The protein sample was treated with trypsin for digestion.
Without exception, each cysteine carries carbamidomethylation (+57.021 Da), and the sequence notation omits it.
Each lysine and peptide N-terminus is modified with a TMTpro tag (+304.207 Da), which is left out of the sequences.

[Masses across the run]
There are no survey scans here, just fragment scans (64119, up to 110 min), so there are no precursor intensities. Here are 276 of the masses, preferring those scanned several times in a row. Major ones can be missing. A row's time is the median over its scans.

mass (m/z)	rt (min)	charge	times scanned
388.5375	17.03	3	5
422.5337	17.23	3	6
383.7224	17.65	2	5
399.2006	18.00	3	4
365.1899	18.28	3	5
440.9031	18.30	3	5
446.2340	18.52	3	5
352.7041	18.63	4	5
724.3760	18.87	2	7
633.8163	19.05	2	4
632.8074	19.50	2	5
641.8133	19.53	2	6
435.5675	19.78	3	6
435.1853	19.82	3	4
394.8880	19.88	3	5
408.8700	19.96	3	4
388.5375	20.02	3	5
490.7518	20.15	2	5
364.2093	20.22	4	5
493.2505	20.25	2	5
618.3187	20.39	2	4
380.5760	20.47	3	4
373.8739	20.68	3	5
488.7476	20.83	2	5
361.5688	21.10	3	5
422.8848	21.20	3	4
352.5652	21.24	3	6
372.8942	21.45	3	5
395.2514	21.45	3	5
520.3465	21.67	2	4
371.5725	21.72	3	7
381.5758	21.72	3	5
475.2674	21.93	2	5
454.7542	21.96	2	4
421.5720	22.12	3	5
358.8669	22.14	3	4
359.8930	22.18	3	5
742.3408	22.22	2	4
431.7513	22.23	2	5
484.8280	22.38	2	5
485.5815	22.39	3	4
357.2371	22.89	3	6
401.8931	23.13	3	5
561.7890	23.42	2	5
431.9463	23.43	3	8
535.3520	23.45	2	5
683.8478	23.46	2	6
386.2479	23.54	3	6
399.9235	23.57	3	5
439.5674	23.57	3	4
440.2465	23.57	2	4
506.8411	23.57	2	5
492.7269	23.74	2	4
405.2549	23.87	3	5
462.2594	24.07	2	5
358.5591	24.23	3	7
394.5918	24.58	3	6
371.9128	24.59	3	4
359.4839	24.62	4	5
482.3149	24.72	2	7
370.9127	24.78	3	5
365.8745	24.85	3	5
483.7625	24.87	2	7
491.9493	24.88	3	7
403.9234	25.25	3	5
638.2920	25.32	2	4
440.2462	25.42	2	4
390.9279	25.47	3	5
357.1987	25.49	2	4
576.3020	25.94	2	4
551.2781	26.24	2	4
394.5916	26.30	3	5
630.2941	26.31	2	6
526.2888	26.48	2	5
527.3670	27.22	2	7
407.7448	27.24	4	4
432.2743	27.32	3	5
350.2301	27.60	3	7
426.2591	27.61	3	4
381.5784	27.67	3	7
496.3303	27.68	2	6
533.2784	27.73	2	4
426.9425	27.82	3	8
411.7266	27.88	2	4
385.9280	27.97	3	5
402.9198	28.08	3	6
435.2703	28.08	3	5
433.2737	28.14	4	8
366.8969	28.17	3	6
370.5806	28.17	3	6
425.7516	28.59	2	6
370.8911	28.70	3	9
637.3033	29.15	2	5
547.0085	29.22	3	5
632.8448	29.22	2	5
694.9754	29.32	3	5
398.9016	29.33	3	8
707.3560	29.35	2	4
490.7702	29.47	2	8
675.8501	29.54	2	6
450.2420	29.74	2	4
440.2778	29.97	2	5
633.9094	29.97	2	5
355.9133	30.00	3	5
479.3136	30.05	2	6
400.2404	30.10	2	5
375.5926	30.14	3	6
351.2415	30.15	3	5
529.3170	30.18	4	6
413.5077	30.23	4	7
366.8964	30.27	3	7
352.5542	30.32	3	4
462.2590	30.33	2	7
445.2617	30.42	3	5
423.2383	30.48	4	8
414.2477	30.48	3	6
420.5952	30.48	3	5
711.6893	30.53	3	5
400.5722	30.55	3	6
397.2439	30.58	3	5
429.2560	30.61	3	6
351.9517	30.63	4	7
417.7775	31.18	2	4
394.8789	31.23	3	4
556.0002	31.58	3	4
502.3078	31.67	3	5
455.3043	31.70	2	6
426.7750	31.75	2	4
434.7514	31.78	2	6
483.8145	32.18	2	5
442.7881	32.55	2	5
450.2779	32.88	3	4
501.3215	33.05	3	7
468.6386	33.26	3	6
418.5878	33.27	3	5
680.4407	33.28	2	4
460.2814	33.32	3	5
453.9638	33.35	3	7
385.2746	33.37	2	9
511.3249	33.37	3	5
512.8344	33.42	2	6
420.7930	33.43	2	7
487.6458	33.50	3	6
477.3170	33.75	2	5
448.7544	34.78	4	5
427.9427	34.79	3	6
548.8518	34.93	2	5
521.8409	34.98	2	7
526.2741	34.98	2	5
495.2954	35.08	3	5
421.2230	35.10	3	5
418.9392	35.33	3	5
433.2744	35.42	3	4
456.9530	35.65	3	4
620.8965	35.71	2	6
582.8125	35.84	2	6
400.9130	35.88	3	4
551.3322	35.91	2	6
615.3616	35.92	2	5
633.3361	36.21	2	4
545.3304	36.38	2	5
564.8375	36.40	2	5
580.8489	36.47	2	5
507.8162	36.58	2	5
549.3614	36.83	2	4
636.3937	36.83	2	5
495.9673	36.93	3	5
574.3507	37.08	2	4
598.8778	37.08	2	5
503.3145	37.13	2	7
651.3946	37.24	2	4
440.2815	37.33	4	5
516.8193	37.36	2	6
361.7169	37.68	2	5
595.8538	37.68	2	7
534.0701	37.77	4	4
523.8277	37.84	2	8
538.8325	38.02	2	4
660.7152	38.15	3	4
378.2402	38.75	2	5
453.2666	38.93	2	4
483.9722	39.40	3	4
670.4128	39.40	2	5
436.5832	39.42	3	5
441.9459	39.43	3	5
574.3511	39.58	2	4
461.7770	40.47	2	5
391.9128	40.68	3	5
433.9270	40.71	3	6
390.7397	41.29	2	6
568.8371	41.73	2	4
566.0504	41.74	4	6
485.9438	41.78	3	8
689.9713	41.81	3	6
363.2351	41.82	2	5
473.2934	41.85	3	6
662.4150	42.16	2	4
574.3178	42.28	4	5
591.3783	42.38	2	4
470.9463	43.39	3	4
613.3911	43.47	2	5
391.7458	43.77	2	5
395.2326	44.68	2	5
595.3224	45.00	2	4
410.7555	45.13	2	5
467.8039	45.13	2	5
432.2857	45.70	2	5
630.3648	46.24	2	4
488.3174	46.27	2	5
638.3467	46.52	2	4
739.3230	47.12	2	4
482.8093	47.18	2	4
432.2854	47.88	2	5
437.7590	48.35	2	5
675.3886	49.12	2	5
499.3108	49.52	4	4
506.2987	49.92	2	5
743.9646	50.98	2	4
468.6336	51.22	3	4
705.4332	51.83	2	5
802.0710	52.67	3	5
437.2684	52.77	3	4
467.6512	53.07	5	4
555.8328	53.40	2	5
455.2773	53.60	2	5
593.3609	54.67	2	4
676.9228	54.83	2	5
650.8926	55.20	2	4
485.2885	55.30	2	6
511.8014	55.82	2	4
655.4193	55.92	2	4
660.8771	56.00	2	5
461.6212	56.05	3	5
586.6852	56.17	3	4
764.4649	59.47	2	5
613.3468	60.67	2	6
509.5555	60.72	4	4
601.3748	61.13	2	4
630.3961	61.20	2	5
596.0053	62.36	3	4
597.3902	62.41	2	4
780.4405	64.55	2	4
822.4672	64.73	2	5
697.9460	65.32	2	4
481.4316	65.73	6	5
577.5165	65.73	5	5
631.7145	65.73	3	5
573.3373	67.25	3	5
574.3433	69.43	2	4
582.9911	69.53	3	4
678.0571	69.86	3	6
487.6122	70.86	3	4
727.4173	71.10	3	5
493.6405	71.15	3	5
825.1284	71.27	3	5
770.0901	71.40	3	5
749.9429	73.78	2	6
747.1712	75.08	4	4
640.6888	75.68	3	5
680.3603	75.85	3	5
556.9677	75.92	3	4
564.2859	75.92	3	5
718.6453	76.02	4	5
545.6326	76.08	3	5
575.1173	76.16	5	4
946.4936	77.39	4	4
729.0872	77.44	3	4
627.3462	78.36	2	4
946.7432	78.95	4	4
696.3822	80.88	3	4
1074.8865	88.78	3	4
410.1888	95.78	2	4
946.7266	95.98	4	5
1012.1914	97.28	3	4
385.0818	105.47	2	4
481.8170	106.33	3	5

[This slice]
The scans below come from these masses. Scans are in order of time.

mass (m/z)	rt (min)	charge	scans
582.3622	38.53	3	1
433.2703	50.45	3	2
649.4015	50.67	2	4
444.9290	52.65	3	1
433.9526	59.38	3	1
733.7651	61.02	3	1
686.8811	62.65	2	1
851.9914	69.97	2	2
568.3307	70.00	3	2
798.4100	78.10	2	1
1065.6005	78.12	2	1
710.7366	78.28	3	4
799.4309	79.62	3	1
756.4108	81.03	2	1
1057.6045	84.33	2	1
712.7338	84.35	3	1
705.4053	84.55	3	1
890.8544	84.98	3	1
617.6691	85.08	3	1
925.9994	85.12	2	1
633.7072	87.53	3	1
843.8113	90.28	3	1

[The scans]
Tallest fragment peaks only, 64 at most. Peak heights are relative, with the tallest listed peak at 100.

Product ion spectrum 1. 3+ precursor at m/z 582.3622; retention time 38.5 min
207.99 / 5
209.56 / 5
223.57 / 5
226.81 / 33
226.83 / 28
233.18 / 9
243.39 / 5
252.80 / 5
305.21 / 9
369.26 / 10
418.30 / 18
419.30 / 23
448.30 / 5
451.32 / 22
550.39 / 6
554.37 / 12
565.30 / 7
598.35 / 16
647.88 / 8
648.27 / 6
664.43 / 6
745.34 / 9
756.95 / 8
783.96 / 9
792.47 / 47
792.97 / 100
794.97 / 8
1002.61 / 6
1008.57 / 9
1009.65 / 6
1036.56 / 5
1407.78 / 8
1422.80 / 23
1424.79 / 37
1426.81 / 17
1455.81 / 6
Fragment matches:
* 451.32 = y1 +K
* 550.39 = y2 +V
* 664.43 = y3 +N
* 1008.57 = y7
* 369.26 = b1^2 +K
* 598.35 = b6^2
* 647.88 = b7^2 +V
* 305.21 = intact tag
Peptide: KGESANVK
Assignment confidence: 0.75
Lower-ranked matches: none

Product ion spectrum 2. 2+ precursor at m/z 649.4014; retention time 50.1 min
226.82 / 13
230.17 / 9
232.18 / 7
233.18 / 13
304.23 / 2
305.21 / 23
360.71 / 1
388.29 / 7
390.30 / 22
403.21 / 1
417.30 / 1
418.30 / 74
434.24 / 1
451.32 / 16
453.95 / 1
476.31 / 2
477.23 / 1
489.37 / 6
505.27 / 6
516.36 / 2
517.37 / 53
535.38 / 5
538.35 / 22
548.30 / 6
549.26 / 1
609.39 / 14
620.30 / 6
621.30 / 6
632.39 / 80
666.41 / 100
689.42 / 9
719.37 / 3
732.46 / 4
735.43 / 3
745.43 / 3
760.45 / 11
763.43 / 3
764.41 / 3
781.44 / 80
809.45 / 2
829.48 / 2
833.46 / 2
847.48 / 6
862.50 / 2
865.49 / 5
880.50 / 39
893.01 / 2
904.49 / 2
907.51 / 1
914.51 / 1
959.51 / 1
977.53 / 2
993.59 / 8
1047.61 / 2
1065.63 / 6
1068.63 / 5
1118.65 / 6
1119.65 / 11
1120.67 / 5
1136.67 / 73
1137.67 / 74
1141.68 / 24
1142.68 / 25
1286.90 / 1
Fragment matches:
* 451.32 = y1 +K
* 538.35 = y2 +S
* 609.39 = y3 +A
* 666.41 = y4 +G
* 781.44 = y5 +D
* 880.50 = y6 +V
* 418.30 = b1 +L
* 517.37 = b2 +V
* 632.39 = b3 +D
* 689.42 = b4 +G
* 760.45 = b5 +A
* 847.48 = b6 +S
* 763.43 = y5-H2O
* 764.41 = y5-NH3
* 862.50 = y6-H2O
* 829.48 = b6-H2O
* 390.30 = a1
* 489.37 = a2
* 732.46 = a5
* 305.21 = intact tag
Peptide: LVDGASK
Assignment confidence: 0.99
Lower-ranked matches: none

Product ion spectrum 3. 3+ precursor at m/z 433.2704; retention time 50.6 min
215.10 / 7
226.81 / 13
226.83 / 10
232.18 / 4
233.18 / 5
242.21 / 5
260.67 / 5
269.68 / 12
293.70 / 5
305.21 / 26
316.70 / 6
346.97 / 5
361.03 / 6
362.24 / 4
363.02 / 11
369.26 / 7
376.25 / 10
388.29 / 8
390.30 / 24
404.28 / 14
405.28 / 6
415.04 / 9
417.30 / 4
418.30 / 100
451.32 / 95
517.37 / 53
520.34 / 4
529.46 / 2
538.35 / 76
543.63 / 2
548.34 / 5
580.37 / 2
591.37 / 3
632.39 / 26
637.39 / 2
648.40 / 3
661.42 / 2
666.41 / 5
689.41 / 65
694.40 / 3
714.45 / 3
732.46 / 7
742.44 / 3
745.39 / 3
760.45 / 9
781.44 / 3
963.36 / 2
The same neutral mass as scan 2, at another charge. The peaks in common include that scan's b2, b3, b4, b5, y1, y2, y4 and y5.
Fragment matches:
* 451.32 = y1 +K
* 538.35 = y2 +S
* 269.68 = y2^2
* 666.41 = y4 +GA
* 781.44 = y5 +D
* 418.30 = b1 +L
* 517.37 = b2 +V
* 632.39 = b3 +D
* 689.41 = b4 +G
* 760.45 = b5 +A
* 520.34 = y2-H2O
* 260.67 = y2-H2O^2
* 591.37 = y3-H2O
* 648.40 = y4-H2O
* 742.44 = b5-H2O
* 390.30 = a1
* 661.42 = a4
* 732.46 = a5
* 215.10 = internal VD
* 305.21 = intact tag
Peptide: LVDGASK
Assignment confidence: 0.99
Lower-ranked matches: none

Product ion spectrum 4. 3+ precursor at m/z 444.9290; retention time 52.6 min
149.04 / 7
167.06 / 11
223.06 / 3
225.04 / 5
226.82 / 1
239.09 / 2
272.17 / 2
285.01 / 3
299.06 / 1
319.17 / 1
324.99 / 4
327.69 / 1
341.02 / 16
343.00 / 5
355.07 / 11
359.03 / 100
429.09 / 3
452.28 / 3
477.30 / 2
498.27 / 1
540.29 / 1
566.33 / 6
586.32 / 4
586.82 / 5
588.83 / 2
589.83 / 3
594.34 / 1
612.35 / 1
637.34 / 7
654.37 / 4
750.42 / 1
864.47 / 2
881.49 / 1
Fragment matches:
* 272.17 = y2 +PR
* 654.37 = y5 +PER
* 327.69 = y5^2
* 881.49 = y7 +NL
* 452.28 = b1 +F
* 566.33 = b2 +N
* 540.29 = y4-NH3
* 637.34 = y5-NH3
* 319.17 = y5-NH3^2
* 750.42 = y6-NH3
* 864.47 = y7-NH3
Peptide: FNLPERPR
Assignment confidence: 0.90
Lower-ranked matches: none

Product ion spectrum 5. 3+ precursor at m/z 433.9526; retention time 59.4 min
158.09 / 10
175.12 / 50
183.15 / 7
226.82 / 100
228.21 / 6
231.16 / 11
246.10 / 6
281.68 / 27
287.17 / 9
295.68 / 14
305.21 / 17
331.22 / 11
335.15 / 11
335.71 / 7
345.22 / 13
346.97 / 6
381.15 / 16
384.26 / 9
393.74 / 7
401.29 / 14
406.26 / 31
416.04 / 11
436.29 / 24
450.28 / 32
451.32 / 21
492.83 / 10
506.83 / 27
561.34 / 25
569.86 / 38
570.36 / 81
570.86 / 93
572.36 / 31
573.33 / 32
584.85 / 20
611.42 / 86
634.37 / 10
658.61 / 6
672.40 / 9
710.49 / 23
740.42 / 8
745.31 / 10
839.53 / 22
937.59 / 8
Fragment matches:
* 175.12 = y1 +R
* 401.29 = y3 +LL
* 611.42 = y5 +PI
* 710.49 = y6 +V
* 839.53 = y7 +E
* 231.16 = b1^2 +R
* 295.68 = b2^2 +E
* 345.22 = b3^2 +V
* 393.74 = b4^2 +P
* 450.28 = b5^2 +I
* 506.83 = b6^2 +L
* 158.09 = y1-NH3
* 384.26 = y3-NH3
* 573.33 = b2-NH3
* 287.17 = b2-NH3^2
* 672.40 = b3-NH3
* 305.21 = intact tag
Peptide: REVPILLR
Assignment confidence: 0.99
Lower-ranked matches: none

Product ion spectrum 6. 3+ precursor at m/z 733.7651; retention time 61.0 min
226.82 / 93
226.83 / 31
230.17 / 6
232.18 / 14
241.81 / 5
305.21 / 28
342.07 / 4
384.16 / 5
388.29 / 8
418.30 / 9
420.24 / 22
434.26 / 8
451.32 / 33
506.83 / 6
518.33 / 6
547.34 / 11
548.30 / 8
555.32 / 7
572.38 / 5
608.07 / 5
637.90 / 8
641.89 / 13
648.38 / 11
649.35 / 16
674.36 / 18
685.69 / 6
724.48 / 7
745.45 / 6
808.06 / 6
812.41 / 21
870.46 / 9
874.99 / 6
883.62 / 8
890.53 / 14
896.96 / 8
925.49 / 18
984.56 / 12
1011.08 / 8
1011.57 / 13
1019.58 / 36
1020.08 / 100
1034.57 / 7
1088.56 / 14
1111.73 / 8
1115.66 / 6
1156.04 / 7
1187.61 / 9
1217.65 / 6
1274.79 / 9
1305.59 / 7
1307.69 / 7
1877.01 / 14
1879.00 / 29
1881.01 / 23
Fragment matches:
* 451.32 = y1 +K
* 883.62 = y2 +K
* 506.83 = y3^2 +E
* 1111.73 = y4 +V
* 1274.79 = y5 +Y
* 637.90 = y5^2
* 890.53 = y9^2
* 420.24 = b1 +D
* 548.30 = b2 +Q
* 649.35 = b3 +T
* 812.41 = b4 +Y
* 925.49 = b5 +L
* 1088.56 = b6 +Y
* 874.99 = b9^2 +VEK
* 305.21 = intact tag
Peptide: DQTYLYVEKK
Assignment confidence: 0.99
Lower-ranked matches: none

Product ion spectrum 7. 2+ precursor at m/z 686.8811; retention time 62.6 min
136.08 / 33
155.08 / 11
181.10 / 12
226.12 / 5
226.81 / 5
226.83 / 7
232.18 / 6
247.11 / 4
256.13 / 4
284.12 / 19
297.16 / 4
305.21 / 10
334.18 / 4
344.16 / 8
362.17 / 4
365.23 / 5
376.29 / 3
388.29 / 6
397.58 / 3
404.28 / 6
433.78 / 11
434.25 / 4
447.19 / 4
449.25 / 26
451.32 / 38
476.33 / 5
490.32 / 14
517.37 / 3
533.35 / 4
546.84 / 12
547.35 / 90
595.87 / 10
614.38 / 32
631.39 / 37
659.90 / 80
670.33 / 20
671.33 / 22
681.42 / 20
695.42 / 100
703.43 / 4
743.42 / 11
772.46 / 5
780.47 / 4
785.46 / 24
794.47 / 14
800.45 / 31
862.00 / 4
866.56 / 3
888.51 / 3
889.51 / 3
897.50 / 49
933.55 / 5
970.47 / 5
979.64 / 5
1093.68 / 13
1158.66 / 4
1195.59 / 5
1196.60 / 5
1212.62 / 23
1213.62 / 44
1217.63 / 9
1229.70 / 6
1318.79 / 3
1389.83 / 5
Fragment matches:
* 670.33 = y5
* 404.28 = b1 +V
* 517.37 = b2 +L
* 703.43 = b4 +AD
* 888.51 = b6 +GQ
* 376.29 = a1
* 136.08 = immonium Y
* 305.21 = intact tag
* 889.51 = b6 13C
Peptide: VLADGQFYR
Assignment confidence: 0.90
Lower-ranked matches: none

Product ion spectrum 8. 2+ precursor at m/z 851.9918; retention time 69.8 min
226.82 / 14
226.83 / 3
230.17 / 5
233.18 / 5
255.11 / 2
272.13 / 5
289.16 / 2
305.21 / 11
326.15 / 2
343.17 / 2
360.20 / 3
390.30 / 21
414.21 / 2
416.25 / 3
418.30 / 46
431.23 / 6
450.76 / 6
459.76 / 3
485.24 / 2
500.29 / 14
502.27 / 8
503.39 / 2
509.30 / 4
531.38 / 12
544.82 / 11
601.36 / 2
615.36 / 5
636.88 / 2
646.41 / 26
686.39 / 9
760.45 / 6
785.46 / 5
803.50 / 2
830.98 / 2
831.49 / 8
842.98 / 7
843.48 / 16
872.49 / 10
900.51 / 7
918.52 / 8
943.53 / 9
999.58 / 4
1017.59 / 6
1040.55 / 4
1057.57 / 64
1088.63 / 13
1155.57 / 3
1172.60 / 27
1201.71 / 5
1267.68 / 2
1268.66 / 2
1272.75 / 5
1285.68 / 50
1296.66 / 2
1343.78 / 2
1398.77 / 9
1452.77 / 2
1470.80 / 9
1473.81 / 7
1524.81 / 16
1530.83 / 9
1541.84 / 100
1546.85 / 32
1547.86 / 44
Fragment matches:
* 289.16 = y2 +NR
* 360.20 = y3 +A
* 431.23 = y4 +A
* 502.27 = y5 +A
* 615.36 = y6 +I
* 686.39 = y7 +A
* 785.46 = y8 +V
* 872.49 = y9 +S
* 943.53 = y10 +A
* 1057.57 = y11 +N
* 1172.60 = y12 +D
* 1285.68 = y13 +I
* 418.30 = b1 +I
* 531.38 = b2 +I
* 646.41 = b3 +D
* 760.45 = b4 +N
* 831.49 = b5 +A
* 918.52 = b6 +S
* 1017.59 = b7 +V
* 1088.63 = b8 +A
* 1201.71 = b9 +I
* 1272.75 = b10 +A
* 1343.78 = b11 +A
* 272.13 = y2-NH3
* 343.17 = y3-NH3
* 414.21 = y4-NH3
* 485.24 = y5-NH3
* 1040.55 = y11-NH3
* 1155.57 = y12-NH3
* 1267.68 = y13-H2O
* 1268.66 = y13-NH3
* 900.51 = b6-H2O
* 999.58 = b7-H2O
* 390.30 = a1
* 503.39 = a2
* 803.50 = a5
* 842.98 = parent-H2O^2
* 843.48 = parent-NH3^2
* 305.21 = intact tag
Peptide: IIDNASVAIAAANR
Assignment confidence: 0.99
Lower-ranked matches: none

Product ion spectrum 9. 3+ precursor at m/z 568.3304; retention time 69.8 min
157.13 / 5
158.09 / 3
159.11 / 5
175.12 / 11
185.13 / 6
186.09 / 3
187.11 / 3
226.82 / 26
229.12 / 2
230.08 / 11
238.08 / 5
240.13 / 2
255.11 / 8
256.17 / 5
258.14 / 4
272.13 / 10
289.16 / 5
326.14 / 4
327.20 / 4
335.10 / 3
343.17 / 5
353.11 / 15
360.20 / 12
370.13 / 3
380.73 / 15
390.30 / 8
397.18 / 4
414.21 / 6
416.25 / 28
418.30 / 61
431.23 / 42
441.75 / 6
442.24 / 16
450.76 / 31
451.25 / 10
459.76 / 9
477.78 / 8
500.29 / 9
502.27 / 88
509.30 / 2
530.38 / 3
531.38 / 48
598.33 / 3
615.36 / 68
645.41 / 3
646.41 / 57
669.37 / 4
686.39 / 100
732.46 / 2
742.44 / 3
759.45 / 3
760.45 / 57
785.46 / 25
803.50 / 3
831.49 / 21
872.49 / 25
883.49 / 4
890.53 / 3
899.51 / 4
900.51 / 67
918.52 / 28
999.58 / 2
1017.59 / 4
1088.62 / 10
Same neutral mass as scan 8, in a different charge state and at about the same time. The peaks in common include scan 8's y2, y3, y4, y5, y6, y7, y8 and y9.
Fragment matches:
* 175.12 = y1 +R
* 289.16 = y2 +N
* 360.20 = y3 +A
* 431.23 = y4 +A
* 502.27 = y5 +A
* 615.36 = y6 +I
* 686.39 = y7 +A
* 785.46 = y8 +V
* 872.49 = y9 +S
* 418.30 = b1 +I
* 531.38 = b2 +I
* 646.41 = b3 +D
* 760.45 = b4 +N
* 831.49 = b5 +A
* 918.52 = b6 +S
* 1017.59 = b7 +V
* 1088.62 = b8 +A
* 158.09 = y1-NH3
* 272.13 = y2-NH3
* 414.21 = y4-NH3
* 598.33 = y6-NH3
* 669.37 = y7-NH3
* 742.44 = b4-H2O
* 900.51 = b6-H2O
* 999.58 = b7-H2O
* 390.30 = a1
* 732.46 = a4
* 803.50 = a5
* 890.53 = a6
* 157.13 = internal AI-CO
* 159.11 = internal SV-CO
* 185.13 = internal AI
* 186.09 = internal NA
* 187.11 = internal SV
* 229.12 = internal ID
* 230.08 = internal DN
* 240.13 = internal ASV-H2O
* 256.17 = internal AIA
* 258.14 = internal ASV
* 327.20 = internal AIAA
Peptide: IIDNASVAIAAANR
Assignment confidence: 0.99
Lower-ranked matches: none

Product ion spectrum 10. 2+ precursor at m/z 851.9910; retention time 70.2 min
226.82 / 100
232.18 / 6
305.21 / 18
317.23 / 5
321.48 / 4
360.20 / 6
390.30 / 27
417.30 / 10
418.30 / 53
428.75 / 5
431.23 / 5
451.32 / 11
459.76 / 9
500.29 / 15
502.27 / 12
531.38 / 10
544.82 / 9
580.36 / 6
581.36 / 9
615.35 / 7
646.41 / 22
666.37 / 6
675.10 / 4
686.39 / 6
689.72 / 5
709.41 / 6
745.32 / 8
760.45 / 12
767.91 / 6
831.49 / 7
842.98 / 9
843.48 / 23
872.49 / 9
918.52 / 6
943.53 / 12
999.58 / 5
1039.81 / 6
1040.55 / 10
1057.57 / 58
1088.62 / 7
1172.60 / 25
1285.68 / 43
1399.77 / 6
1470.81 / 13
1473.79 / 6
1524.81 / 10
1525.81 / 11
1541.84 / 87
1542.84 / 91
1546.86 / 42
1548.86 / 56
The same precursor as scan 8 and at about the same time. Shared peaks include that scan's y5, y6, y7, y9, y10, y11, y12 and y13.
Fragment matches:
* 360.20 = y3 +ANR
* 431.23 = y4 +A
* 502.27 = y5 +A
* 615.35 = y6 +I
* 686.39 = y7 +A
* 872.49 = y9 +SV
* 943.53 = y10 +A
* 1057.57 = y11 +N
* 1172.60 = y12 +D
* 1285.68 = y13 +I
* 418.30 = b1 +I
* 531.38 = b2 +I
* 646.41 = b3 +D
* 760.45 = b4 +N
* 831.49 = b5 +A
* 918.52 = b6 +S
* 1088.62 = b8 +VA
* 1040.55 = y11-NH3
* 999.58 = b7-H2O
* 390.30 = a1
* 842.98 = parent-H2O^2
* 843.48 = parent-NH3^2
* 305.21 = intact tag
Peptide: IIDNASVAIAAANR
Assignment confidence: 0.99
Lower-ranked matches: none

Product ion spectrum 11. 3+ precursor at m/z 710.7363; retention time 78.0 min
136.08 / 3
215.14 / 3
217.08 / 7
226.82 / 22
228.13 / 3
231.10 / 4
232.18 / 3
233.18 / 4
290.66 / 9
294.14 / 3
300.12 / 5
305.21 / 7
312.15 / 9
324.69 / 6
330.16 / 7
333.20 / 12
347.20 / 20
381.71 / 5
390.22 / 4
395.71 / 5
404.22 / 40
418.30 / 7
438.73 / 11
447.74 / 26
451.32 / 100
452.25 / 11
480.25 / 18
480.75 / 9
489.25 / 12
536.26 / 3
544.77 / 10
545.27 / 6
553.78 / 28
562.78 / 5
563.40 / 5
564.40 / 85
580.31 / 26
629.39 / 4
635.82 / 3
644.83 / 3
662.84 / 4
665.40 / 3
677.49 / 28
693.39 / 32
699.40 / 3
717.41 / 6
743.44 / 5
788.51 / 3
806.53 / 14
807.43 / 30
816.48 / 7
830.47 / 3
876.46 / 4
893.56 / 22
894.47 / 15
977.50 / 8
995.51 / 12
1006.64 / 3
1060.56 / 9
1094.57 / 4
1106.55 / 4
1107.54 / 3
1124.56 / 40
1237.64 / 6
Fragment matches:
* 451.32 = y1 +K
* 564.40 = y2 +I
* 677.49 = y3 +L
* 806.53 = y4 +E
* 893.56 = y5 +S
* 1006.64 = y6 +I
* 452.25 = b1 +M(+15.99)
* 580.31 = b2 +Q
* 693.39 = b3 +L
* 807.43 = b4 +N
* 894.47 = b5 +S
* 995.51 = b6 +T
* 1124.56 = b7 +E
* 1237.64 = b8 +I
* 788.51 = y4-H2O
* 629.39 = b3-CH4SO
* 743.44 = b4-CH4SO
* 830.47 = b5-CH4SO
* 876.46 = b5-H2O
* 977.50 = b6-H2O
* 1060.56 = b7-CH4SO
* 1106.55 = b7-H2O
* 1107.54 = b7-NH3
* 665.40 = a3
* 217.08 = internal SE
* 228.13 = internal LN
* 231.10 = internal TE
* 312.15 = internal EIS-H2O
* 330.16 = internal EIS
* 305.21 = intact tag
Peptide: M(+15.99)QLNSTEISELIK
Assignment confidence: 0.99
Lower-ranked matches: none

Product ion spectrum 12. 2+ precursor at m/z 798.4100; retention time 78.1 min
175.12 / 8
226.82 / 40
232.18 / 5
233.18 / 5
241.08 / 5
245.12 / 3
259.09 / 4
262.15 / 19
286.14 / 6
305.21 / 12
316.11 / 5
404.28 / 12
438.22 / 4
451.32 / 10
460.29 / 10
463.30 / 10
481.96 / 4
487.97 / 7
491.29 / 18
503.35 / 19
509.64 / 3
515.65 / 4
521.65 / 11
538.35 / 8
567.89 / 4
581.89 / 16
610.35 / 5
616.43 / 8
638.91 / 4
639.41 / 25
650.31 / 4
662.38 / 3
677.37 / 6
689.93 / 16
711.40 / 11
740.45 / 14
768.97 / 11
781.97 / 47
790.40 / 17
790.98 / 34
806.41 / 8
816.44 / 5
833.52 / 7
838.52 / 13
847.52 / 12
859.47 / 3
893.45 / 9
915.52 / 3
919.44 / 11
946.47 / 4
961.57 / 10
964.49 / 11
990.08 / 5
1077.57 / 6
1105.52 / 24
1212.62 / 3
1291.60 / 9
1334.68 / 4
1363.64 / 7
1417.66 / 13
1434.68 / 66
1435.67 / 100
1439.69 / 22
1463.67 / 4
Fragment matches:
* 175.12 = y1 +R
* 262.15 = y2 +S
* 790.40 = y7
* 919.44 = y8 +E
* 1105.52 = y9 +W
* 491.29 = b1 +W
* 677.37 = b2 +W
* 806.41 = b3 +E
* 893.45 = b4 +S
* 964.49 = b5 +A
* 1077.57 = b6 +L
* 1334.68 = b8 +QE
* 245.12 = y2-NH3
* 946.47 = b5-H2O
* 463.30 = a1
* 305.21 = intact tag
Peptide: WWESALQESR
Assignment confidence: 0.99
Lower-ranked matches: none

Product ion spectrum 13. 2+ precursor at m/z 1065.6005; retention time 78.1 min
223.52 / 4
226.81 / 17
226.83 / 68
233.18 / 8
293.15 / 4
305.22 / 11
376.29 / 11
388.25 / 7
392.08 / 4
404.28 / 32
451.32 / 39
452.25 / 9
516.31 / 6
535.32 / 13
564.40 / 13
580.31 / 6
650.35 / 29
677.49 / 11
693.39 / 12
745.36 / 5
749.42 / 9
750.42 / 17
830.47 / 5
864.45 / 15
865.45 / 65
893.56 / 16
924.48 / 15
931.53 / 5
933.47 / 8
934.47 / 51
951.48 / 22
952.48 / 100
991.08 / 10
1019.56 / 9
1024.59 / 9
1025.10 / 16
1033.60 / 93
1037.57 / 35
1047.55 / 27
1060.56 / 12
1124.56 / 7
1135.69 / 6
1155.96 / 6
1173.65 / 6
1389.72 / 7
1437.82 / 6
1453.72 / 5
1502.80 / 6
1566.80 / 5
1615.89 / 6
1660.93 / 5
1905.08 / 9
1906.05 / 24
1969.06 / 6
The same neutral mass as scan 11, at another charge and at about the same time. Shared peaks include scan 11's b1, b2, b3, b7, y1, y2, y3 and y5.
Fragment matches:
* 451.32 = y1 +K
* 564.40 = y2 +I
* 677.49 = y3 +L
* 893.56 = y5 +SE
* 1135.69 = y7 +EI
* 1437.82 = y10 +NST
* 452.25 = b1 +M(+15.99)
* 580.31 = b2 +Q
* 693.39 = b3 +L
* 1124.56 = b7
* 1453.72 = b10 +ISE
* 1566.80 = b11 +L
* 516.31 = b2-CH4SO
* 830.47 = b5-CH4SO
* 1060.56 = b7-CH4SO
* 1173.65 = b8-CH4SO
* 1389.72 = b10-CH4SO
* 1502.80 = b11-CH4SO
* 1615.89 = b12-CH4SO
* 1033.60 = parent-CH4SO^2
* 305.22 = intact tag
Peptide: M(+15.99)QLNSTEISELIK
Assignment confidence: 0.90
Lower-ranked matches: none

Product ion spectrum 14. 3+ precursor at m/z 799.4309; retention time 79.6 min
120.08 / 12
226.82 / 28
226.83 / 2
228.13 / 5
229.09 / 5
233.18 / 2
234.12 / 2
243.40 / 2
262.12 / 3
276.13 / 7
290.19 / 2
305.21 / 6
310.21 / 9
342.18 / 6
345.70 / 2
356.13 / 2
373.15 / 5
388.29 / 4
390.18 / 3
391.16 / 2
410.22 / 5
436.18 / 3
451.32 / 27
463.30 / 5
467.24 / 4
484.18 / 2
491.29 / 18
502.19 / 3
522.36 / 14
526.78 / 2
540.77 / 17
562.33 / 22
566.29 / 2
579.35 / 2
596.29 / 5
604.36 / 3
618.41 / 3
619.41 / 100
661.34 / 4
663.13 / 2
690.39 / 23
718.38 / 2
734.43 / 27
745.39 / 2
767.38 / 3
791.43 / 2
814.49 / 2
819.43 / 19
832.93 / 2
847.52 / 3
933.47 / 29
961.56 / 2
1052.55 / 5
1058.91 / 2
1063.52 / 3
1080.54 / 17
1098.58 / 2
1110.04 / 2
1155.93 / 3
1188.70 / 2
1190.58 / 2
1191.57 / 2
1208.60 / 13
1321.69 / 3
Fragment matches:
* 451.32 = y1 +K
* 522.36 = y2 +A
* 619.41 = y3 +P
* 310.21 = y3^2
* 734.43 = y4 +D
* 847.52 = y5 +L
* 961.56 = y6 +N
* 1188.70 = y8 +LN
* 491.29 = b1 +W
* 562.33 = b2 +A
* 690.39 = b3 +Q
* 819.43 = b4 +E
* 933.47 = b5 +N
* 1080.54 = b6 +F
* 1208.60 = b7 +Q
* 1321.69 = b8 +L
* 1063.52 = b6-NH3
* 1190.58 = b7-H2O
* 1191.57 = b7-NH3
* 463.30 = a1
* 791.43 = a4
* 1052.55 = a6
* 228.13 = internal LN
* 229.09 = internal NN
* 234.12 = internal NF-CO
* 262.12 = internal NF
* 276.13 = internal FQ
* 342.18 = internal LNN
* 390.18 = internal NFQ
* 120.08 = immonium F
* 305.21 = intact tag
Peptide: WAQENFQLNNLDPAK
Assignment confidence: 0.99
Lower-ranked matches: none

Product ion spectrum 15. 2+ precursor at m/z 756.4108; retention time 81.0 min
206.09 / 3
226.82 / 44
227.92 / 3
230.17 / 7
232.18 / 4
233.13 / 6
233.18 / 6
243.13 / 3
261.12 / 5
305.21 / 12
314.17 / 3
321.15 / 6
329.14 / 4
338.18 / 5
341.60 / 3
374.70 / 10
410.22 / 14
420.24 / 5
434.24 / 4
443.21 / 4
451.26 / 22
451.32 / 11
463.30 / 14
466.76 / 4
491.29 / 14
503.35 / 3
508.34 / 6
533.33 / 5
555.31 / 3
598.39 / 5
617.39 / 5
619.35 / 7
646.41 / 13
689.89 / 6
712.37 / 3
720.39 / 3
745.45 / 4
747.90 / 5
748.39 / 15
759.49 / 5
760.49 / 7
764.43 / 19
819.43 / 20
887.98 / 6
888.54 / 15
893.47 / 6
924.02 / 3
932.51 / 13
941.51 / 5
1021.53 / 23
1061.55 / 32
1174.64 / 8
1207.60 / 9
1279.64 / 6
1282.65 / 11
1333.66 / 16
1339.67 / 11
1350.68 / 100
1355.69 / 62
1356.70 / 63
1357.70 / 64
Fragment matches:
* 338.18 = y2 +YR
* 451.26 = y3 +L
* 764.43 = y6 +ALE
* 893.47 = y7 +E
* 1021.53 = y8 +Q
* 491.29 = b1 +W
* 619.35 = b2 +Q
* 748.39 = b3 +E
* 819.43 = b4 +A
* 932.51 = b5 +L
* 1061.55 = b6 +E
* 1174.64 = b7 +L
* 321.15 = y2-NH3
* 434.24 = y3-NH3
* 463.30 = a1
* 720.39 = a3
* 747.90 = parent-NH3^2
* 314.17 = internal EAL
* 329.14 = internal QEA
* 443.21 = internal EALE
* 305.21 = intact tag
Peptide: WQEALELYR
Assignment confidence: 0.99
Lower-ranked matches: none

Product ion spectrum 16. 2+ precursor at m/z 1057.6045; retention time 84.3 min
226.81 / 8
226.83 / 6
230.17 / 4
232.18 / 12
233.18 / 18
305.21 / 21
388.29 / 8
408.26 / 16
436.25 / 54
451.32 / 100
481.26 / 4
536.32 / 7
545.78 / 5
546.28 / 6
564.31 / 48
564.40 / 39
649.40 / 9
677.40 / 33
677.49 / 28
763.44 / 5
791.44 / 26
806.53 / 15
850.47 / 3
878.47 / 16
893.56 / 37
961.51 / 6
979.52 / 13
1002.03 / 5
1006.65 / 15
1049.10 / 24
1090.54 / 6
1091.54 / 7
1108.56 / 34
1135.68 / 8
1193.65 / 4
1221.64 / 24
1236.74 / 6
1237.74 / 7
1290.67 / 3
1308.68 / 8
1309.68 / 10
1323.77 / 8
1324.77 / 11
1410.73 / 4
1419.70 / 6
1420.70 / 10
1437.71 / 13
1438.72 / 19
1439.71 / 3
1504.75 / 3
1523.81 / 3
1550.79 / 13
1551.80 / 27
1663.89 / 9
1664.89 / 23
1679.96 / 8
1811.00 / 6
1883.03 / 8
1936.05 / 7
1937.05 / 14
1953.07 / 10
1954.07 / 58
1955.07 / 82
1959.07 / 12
Relative to scan 13, this peptide measures about 15.99 Da lighter. Recurring here: that scan's y1, y2, y3, y5 and y7. Shifted by that mass: scan 13's b1 to 436.25, b2 to 564.31, b3 to 677.40, b7 to 1108.56, b10 to 1437.71.
Fragment matches:
* 451.32 = y1 +K
* 564.40 = y2 +I
* 677.49 = y3 +L
* 806.53 = y4 +E
* 893.56 = y5 +S
* 1006.65 = y6 +I
* 1135.68 = y7 +E
* 1236.74 = y8 +T
* 1323.77 = y9 +S
* 436.25 = b1 +M
* 564.31 = b2 +Q
* 677.40 = b3 +L
* 791.44 = b4 +N
* 878.47 = b5 +S
* 979.52 = b6 +T
* 1108.56 = b7 +E
* 1221.64 = b8 +I
* 1308.68 = b9 +S
* 1437.71 = b10 +E
* 1550.79 = b11 +L
* 1663.89 = b12 +I
* 961.51 = b6-H2O
* 1090.54 = b7-H2O
* 1290.67 = b9-H2O
* 1419.70 = b10-H2O
* 1420.70 = b10-NH3
* 408.26 = a1
* 536.32 = a2
* 649.40 = a3
* 763.44 = a4
* 850.47 = a5
* 1193.65 = a8
* 1049.10 = parent-NH3^2
* 305.21 = intact tag
* 1091.54 = b7-H2O 13C
* 1237.74 = y8 13C
* 1309.68 = b9 13C
* 1324.77 = y9 13C
* 1438.72 = b10 13C
Peptide: MQLNSTEISELIK
Assignment confidence: 0.99
Lower-ranked matches: none

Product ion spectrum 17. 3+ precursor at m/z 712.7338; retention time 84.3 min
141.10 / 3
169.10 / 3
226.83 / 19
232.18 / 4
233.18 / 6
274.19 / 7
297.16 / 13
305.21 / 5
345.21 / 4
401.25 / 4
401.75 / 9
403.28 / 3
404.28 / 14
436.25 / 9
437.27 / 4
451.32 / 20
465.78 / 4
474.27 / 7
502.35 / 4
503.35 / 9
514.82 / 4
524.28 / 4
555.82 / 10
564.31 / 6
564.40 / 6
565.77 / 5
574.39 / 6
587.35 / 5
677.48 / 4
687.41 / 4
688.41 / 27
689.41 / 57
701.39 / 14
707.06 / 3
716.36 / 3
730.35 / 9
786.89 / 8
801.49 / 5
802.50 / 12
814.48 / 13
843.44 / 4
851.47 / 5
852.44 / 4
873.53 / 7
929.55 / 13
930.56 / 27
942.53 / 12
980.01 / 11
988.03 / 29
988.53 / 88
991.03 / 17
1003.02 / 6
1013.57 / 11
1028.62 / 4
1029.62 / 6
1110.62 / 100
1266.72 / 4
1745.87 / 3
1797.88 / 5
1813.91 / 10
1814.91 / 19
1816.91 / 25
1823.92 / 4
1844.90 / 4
Fragment matches:
* 451.32 = y1 +K
* 564.40 = y2 +I
* 677.48 = y3 +L
* 1028.62 = y6 +ISE(+21.98)
* 514.82 = y6^2
* 436.25 = b1 +M
* 564.31 = b2 +Q
* 274.19 = y2-NH3^2
* 707.06 = parent-NH3^3
* 305.21 = intact tag
Peptide: MQLNSTEISELIK with a sodium ion in place of a proton (+21.982 Da) (unlocalised)
Assignment confidence: 0.40
Lower-ranked matches: none

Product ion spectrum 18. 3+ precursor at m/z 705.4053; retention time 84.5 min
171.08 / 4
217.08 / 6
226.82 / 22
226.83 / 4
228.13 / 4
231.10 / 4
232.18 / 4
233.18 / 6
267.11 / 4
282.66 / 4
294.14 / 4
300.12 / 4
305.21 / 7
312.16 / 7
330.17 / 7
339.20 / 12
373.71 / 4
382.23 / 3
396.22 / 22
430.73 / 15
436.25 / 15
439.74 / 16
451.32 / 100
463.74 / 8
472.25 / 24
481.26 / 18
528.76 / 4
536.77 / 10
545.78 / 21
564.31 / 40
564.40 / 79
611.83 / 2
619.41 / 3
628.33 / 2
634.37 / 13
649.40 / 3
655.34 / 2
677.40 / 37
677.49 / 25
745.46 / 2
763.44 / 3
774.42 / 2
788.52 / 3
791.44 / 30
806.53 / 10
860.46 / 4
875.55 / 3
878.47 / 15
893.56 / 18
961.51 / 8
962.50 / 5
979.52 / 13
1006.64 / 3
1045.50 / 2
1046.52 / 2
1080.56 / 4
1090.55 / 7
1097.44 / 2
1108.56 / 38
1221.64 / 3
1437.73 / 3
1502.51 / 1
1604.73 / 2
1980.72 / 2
Same neutral mass as scan 16, in a different charge state and at about the same time. Recurring here: scan 16's b8, b10, y1, y2, y3, y4, y5 and y6.
Fragment matches:
* 451.32 = y1 +K
* 564.40 = y2 +I
* 677.49 = y3 +L
* 806.53 = y4 +E
* 893.56 = y5 +S
* 1006.64 = y6 +I
* 436.25 = b1 +M
* 564.31 = b2 +Q
* 677.40 = b3 +L
* 791.44 = b4 +N
* 878.47 = b5 +S
* 979.52 = b6 +T
* 1108.56 = b7 +E
* 1221.64 = b8 +I
* 1437.73 = b10 +SE
* 788.52 = y4-H2O
* 875.55 = y5-H2O
* 860.46 = b5-H2O
* 961.51 = b6-H2O
* 1090.55 = b7-H2O
* 649.40 = a3
* 763.44 = a4
* 1080.56 = a7
* 217.08 = internal SE
* 228.13 = internal LN
* 231.10 = internal TE
* 312.16 = internal EIS-H2O
* 330.17 = internal EIS
* 305.21 = intact tag
Peptide: MQLNSTEISELIK
Assignment confidence: 0.99
Lower-ranked matches: none

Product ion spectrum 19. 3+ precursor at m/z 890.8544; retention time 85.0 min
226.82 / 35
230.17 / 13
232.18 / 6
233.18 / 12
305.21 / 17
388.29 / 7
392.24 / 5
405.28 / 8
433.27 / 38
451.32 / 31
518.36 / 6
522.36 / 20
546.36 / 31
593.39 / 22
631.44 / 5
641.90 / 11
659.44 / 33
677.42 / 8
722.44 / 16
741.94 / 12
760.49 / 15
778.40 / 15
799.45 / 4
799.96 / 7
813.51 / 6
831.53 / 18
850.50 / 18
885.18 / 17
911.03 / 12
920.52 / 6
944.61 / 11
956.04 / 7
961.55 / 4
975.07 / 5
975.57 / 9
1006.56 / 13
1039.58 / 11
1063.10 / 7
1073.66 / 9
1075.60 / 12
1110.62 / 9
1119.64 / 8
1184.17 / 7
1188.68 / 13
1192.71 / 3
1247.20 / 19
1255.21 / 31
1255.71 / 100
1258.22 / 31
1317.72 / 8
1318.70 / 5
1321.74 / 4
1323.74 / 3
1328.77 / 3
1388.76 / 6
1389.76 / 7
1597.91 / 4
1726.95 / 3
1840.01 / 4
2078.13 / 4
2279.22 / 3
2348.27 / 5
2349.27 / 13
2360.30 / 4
Fragment matches:
* 451.32 = y1 +K
* 522.36 = y2 +A
* 593.39 = y3 +A
* 722.44 = y4 +E
* 850.50 = y5 +Q
* 641.90 = y6^2 +K
* 677.42 = y7^2 +A
* 741.94 = y8^2 +E
* 1597.91 = y9 +D
* 799.45 = y9^2
* 1726.95 = y10 +E
* 920.52 = y11^2 +L
* 956.04 = y12^2 +A
* 1006.56 = y13^2 +T
* 1063.10 = y14^2 +L
* 1119.64 = y15^2 +L
* 433.27 = b1 +Q
* 546.36 = b2 +L
* 659.44 = b3 +L
* 760.49 = b4 +T
* 831.53 = b5 +A
* 944.61 = b6 +L
* 1073.66 = b7 +E
* 1188.68 = b8 +D
* 1317.72 = b9 +E
* 1388.76 = b10 +A
* 911.03 = b11^2 +K
* 975.07 = b12^2 +Q
* 1039.58 = b13^2 +E
* 1110.62 = b15^2 +AA
* 813.51 = b5-H2O
* 405.28 = a1
* 518.36 = a2
* 631.44 = a3
* 885.18 = parent-NH3^3
* 305.21 = intact tag
* 799.96 = y9^2 13C
* 975.57 = b12^2 13C
* 1389.76 = b10 13C
Peptide: QLLTALEDEAKQEAAK
Assignment confidence: 0.99
Lower-ranked matches: none

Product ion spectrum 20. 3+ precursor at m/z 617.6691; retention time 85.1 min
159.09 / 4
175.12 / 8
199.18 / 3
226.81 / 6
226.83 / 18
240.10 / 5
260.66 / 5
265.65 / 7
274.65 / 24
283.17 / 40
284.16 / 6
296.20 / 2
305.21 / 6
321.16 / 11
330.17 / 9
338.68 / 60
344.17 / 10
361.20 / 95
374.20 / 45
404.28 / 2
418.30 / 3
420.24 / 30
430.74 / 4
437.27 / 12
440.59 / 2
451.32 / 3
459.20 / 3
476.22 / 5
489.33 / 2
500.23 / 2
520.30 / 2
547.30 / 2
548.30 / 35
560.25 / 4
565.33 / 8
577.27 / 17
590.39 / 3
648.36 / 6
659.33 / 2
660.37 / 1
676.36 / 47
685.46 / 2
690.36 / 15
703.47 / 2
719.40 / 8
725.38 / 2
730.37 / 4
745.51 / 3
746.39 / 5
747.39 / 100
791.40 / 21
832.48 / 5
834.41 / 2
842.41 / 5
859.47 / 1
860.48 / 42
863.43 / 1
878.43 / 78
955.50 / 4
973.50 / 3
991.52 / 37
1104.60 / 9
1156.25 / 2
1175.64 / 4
Fragment matches:
* 175.12 = y1 +R
* 361.20 = y2 +W
* 476.22 = y3 +D
* 577.27 = y4 +T
* 690.36 = y5 +L
* 791.40 = y6 +T
* 878.43 = y7 +S
* 991.52 = y8 +I
* 1104.60 = y9 +L
* 1175.64 = y10 +A
* 420.24 = b1 +D
* 548.30 = b2 +Q
* 676.36 = b3 +Q
* 747.39 = b4 +A
* 860.48 = b5 +L
* 344.17 = y2-NH3
* 459.20 = y3-NH3
* 560.25 = y4-NH3
* 973.50 = y8-H2O
* 659.33 = b3-NH3
* 730.37 = b4-NH3
* 520.30 = a2
* 648.36 = a3
* 719.40 = a4
* 832.48 = a5
* 330.17 = internal LTD
* 159.09 = immonium W
* 305.21 = intact tag
Peptide: DQQALISTLTDWR
Assignment confidence: 0.99
Lower-ranked matches: none

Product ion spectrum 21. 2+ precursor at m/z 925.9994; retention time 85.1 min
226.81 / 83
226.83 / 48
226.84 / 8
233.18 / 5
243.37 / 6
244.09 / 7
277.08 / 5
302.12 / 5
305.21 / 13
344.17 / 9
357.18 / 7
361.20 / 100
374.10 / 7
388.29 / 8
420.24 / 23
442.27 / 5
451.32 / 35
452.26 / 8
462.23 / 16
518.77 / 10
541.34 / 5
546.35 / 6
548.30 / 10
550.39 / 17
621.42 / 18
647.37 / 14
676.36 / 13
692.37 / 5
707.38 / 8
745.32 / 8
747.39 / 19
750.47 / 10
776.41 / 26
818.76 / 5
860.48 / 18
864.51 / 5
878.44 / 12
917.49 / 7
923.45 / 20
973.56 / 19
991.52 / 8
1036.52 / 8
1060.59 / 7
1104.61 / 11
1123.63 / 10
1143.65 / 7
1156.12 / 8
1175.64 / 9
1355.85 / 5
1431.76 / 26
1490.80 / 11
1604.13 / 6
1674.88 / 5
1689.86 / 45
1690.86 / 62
The same neutral mass as scan 20, at another charge and at about the same time. Shared peaks include scan 20's b3, b4, b5, y2, y7, y8, y9 and y10.
Fragment matches:
* 361.20 = y2 +WR
* 878.44 = y7
* 991.52 = y8 +I
* 1104.61 = y9 +L
* 1175.64 = y10 +A
* 1431.76 = y12 +QQ
* 420.24 = b1 +D
* 548.30 = b2 +Q
* 676.36 = b3 +Q
* 747.39 = b4 +A
* 860.48 = b5 +L
* 973.56 = b6 +I
* 1060.59 = b7 +S
* 1490.80 = b11
* 344.17 = y2-NH3
* 707.38 = y12-H2O^2
* 917.49 = parent-NH3^2
* 305.21 = intact tag
Peptide: DQQALISTLTDWR
Assignment confidence: 0.99
Lower-ranked matches: none
Likely also present: AGDVEM(+15.99)LQDM(+15.99)ILSATNEAVK [z=3] - y1 451.32, y2 550.39, y3 621.42, b4 647.37, y4 750.47, b5 776.41, y5 864.51, b6 923.45, b7 1036.52, y8 1123.63

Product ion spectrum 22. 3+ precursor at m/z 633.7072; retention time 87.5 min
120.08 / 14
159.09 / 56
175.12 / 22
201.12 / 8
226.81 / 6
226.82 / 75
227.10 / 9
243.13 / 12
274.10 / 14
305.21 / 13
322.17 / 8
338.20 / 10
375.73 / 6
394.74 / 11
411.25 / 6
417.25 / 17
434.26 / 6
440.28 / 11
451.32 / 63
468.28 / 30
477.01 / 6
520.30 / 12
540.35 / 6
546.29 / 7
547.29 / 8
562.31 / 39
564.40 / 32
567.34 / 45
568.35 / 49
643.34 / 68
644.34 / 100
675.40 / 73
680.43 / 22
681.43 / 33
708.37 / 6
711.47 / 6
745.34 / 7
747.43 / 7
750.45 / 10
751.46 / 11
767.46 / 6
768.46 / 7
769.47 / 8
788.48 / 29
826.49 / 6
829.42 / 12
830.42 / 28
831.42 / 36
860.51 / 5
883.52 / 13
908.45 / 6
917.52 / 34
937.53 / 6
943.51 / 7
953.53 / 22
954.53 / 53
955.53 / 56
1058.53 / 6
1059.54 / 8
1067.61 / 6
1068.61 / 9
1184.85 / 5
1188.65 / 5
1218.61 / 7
Fragment matches:
* 451.32 = y1 +K
* 564.40 = y2 +L
* 711.47 = y3 +F
* 826.49 = y4 +D
* 883.52 = y5 +G
* 434.26 = b1 +E
* 562.31 = b2 +Q
* 675.40 = b3 +L
* 788.48 = b4 +L
* 917.52 = b5 +E
* 1188.65 = b8 +VGD
* 120.08 = immonium F
* 305.21 = intact tag
Peptide: EQLLEVGDFLK
Assignment confidence: 0.99
Lower-ranked matches: none
Likely also present: YVLSADIWPELER [z=3] - y1 175.12, y3 417.25, y4 546.29, b2 567.34, y5 643.34, b3 680.43, b4 767.46, y6 829.42, b6 953.53

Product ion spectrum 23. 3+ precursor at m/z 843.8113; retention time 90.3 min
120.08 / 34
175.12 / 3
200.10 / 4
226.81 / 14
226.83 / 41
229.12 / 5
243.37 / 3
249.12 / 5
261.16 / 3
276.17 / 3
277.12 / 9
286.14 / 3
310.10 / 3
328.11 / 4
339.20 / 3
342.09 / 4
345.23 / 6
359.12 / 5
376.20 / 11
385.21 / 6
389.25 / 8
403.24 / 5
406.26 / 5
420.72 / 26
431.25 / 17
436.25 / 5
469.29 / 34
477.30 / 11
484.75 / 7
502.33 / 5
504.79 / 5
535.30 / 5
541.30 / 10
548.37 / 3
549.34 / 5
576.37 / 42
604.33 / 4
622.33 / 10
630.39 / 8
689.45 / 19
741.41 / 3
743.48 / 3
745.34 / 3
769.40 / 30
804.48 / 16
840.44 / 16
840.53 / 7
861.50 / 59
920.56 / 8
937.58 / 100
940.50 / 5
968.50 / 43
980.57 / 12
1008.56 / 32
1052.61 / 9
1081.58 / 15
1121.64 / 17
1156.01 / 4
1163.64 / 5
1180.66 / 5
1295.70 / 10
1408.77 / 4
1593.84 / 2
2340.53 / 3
Fragment matches:
* 175.12 = y1 +R
* 276.17 = y2 +T
* 389.25 = y3 +I
* 502.33 = y4 +I
* 630.39 = y5 +Q
* 743.48 = y6 +I
* 840.53 = y7 +P
* 937.58 = y8 +P
* 469.29 = y8^2
* 1052.61 = y9 +D
* 1180.66 = y10 +Q
* 1295.70 = y11 +D
* 1408.77 = y12 +I
* 406.26 = b1 +T
* 477.30 = b2 +A
* 576.37 = b3 +V
* 689.45 = b4 +I
* 804.48 = b5 +D
* 861.50 = b6 +G
* 1008.56 = b7 +F
* 1121.64 = b8 +L
* 920.56 = y8-NH3
* 1163.64 = y10-NH3
* 548.37 = a3
* 980.57 = a7
* 229.12 = internal ID
* 261.16 = internal FL
* 286.14 = internal IDG
* 339.20 = internal PIQ
* 359.12 = internal DQD
* 385.21 = internal VIDG
* 436.25 = internal PPIQ
* 549.34 = internal PPIQI
* 120.08 = immonium F
Peptide: TAVIDGFLIDQDPPIQIITR
Assignment confidence: 0.99
Lower-ranked matches: none

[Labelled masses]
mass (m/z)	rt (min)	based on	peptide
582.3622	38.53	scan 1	KGESANVK (uncertain)
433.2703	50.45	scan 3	LVDGASK
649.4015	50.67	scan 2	LVDGASK
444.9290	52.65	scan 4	FNLPERPR
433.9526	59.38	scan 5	REVPILLR
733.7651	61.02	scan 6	DQTYLYVEKK
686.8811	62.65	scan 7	VLADGQFYR
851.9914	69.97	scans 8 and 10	IIDNASVAIAAANR
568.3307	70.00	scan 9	IIDNASVAIAAANR
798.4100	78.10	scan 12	WWESALQESR
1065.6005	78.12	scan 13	M(+15.99)QLNSTEISELIK
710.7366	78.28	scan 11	M(+15.99)QLNSTEISELIK
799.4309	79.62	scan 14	WAQENFQLNNLDPAK
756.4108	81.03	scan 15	WQEALELYR
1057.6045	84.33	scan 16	MQLNSTEISELIK
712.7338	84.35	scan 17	MQLNSTEISELIK + a sodium ion in place of a proton (+21.982 Da) (site open) (only a guess)
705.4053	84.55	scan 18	MQLNSTEISELIK
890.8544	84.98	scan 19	QLLTALEDEAKQEAAK
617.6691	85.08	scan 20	DQQALISTLTDWR
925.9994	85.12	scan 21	DQQALISTLTDWR
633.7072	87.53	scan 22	EQLLEVGDFLK
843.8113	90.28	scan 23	TAVIDGFLIDQDPPIQIITR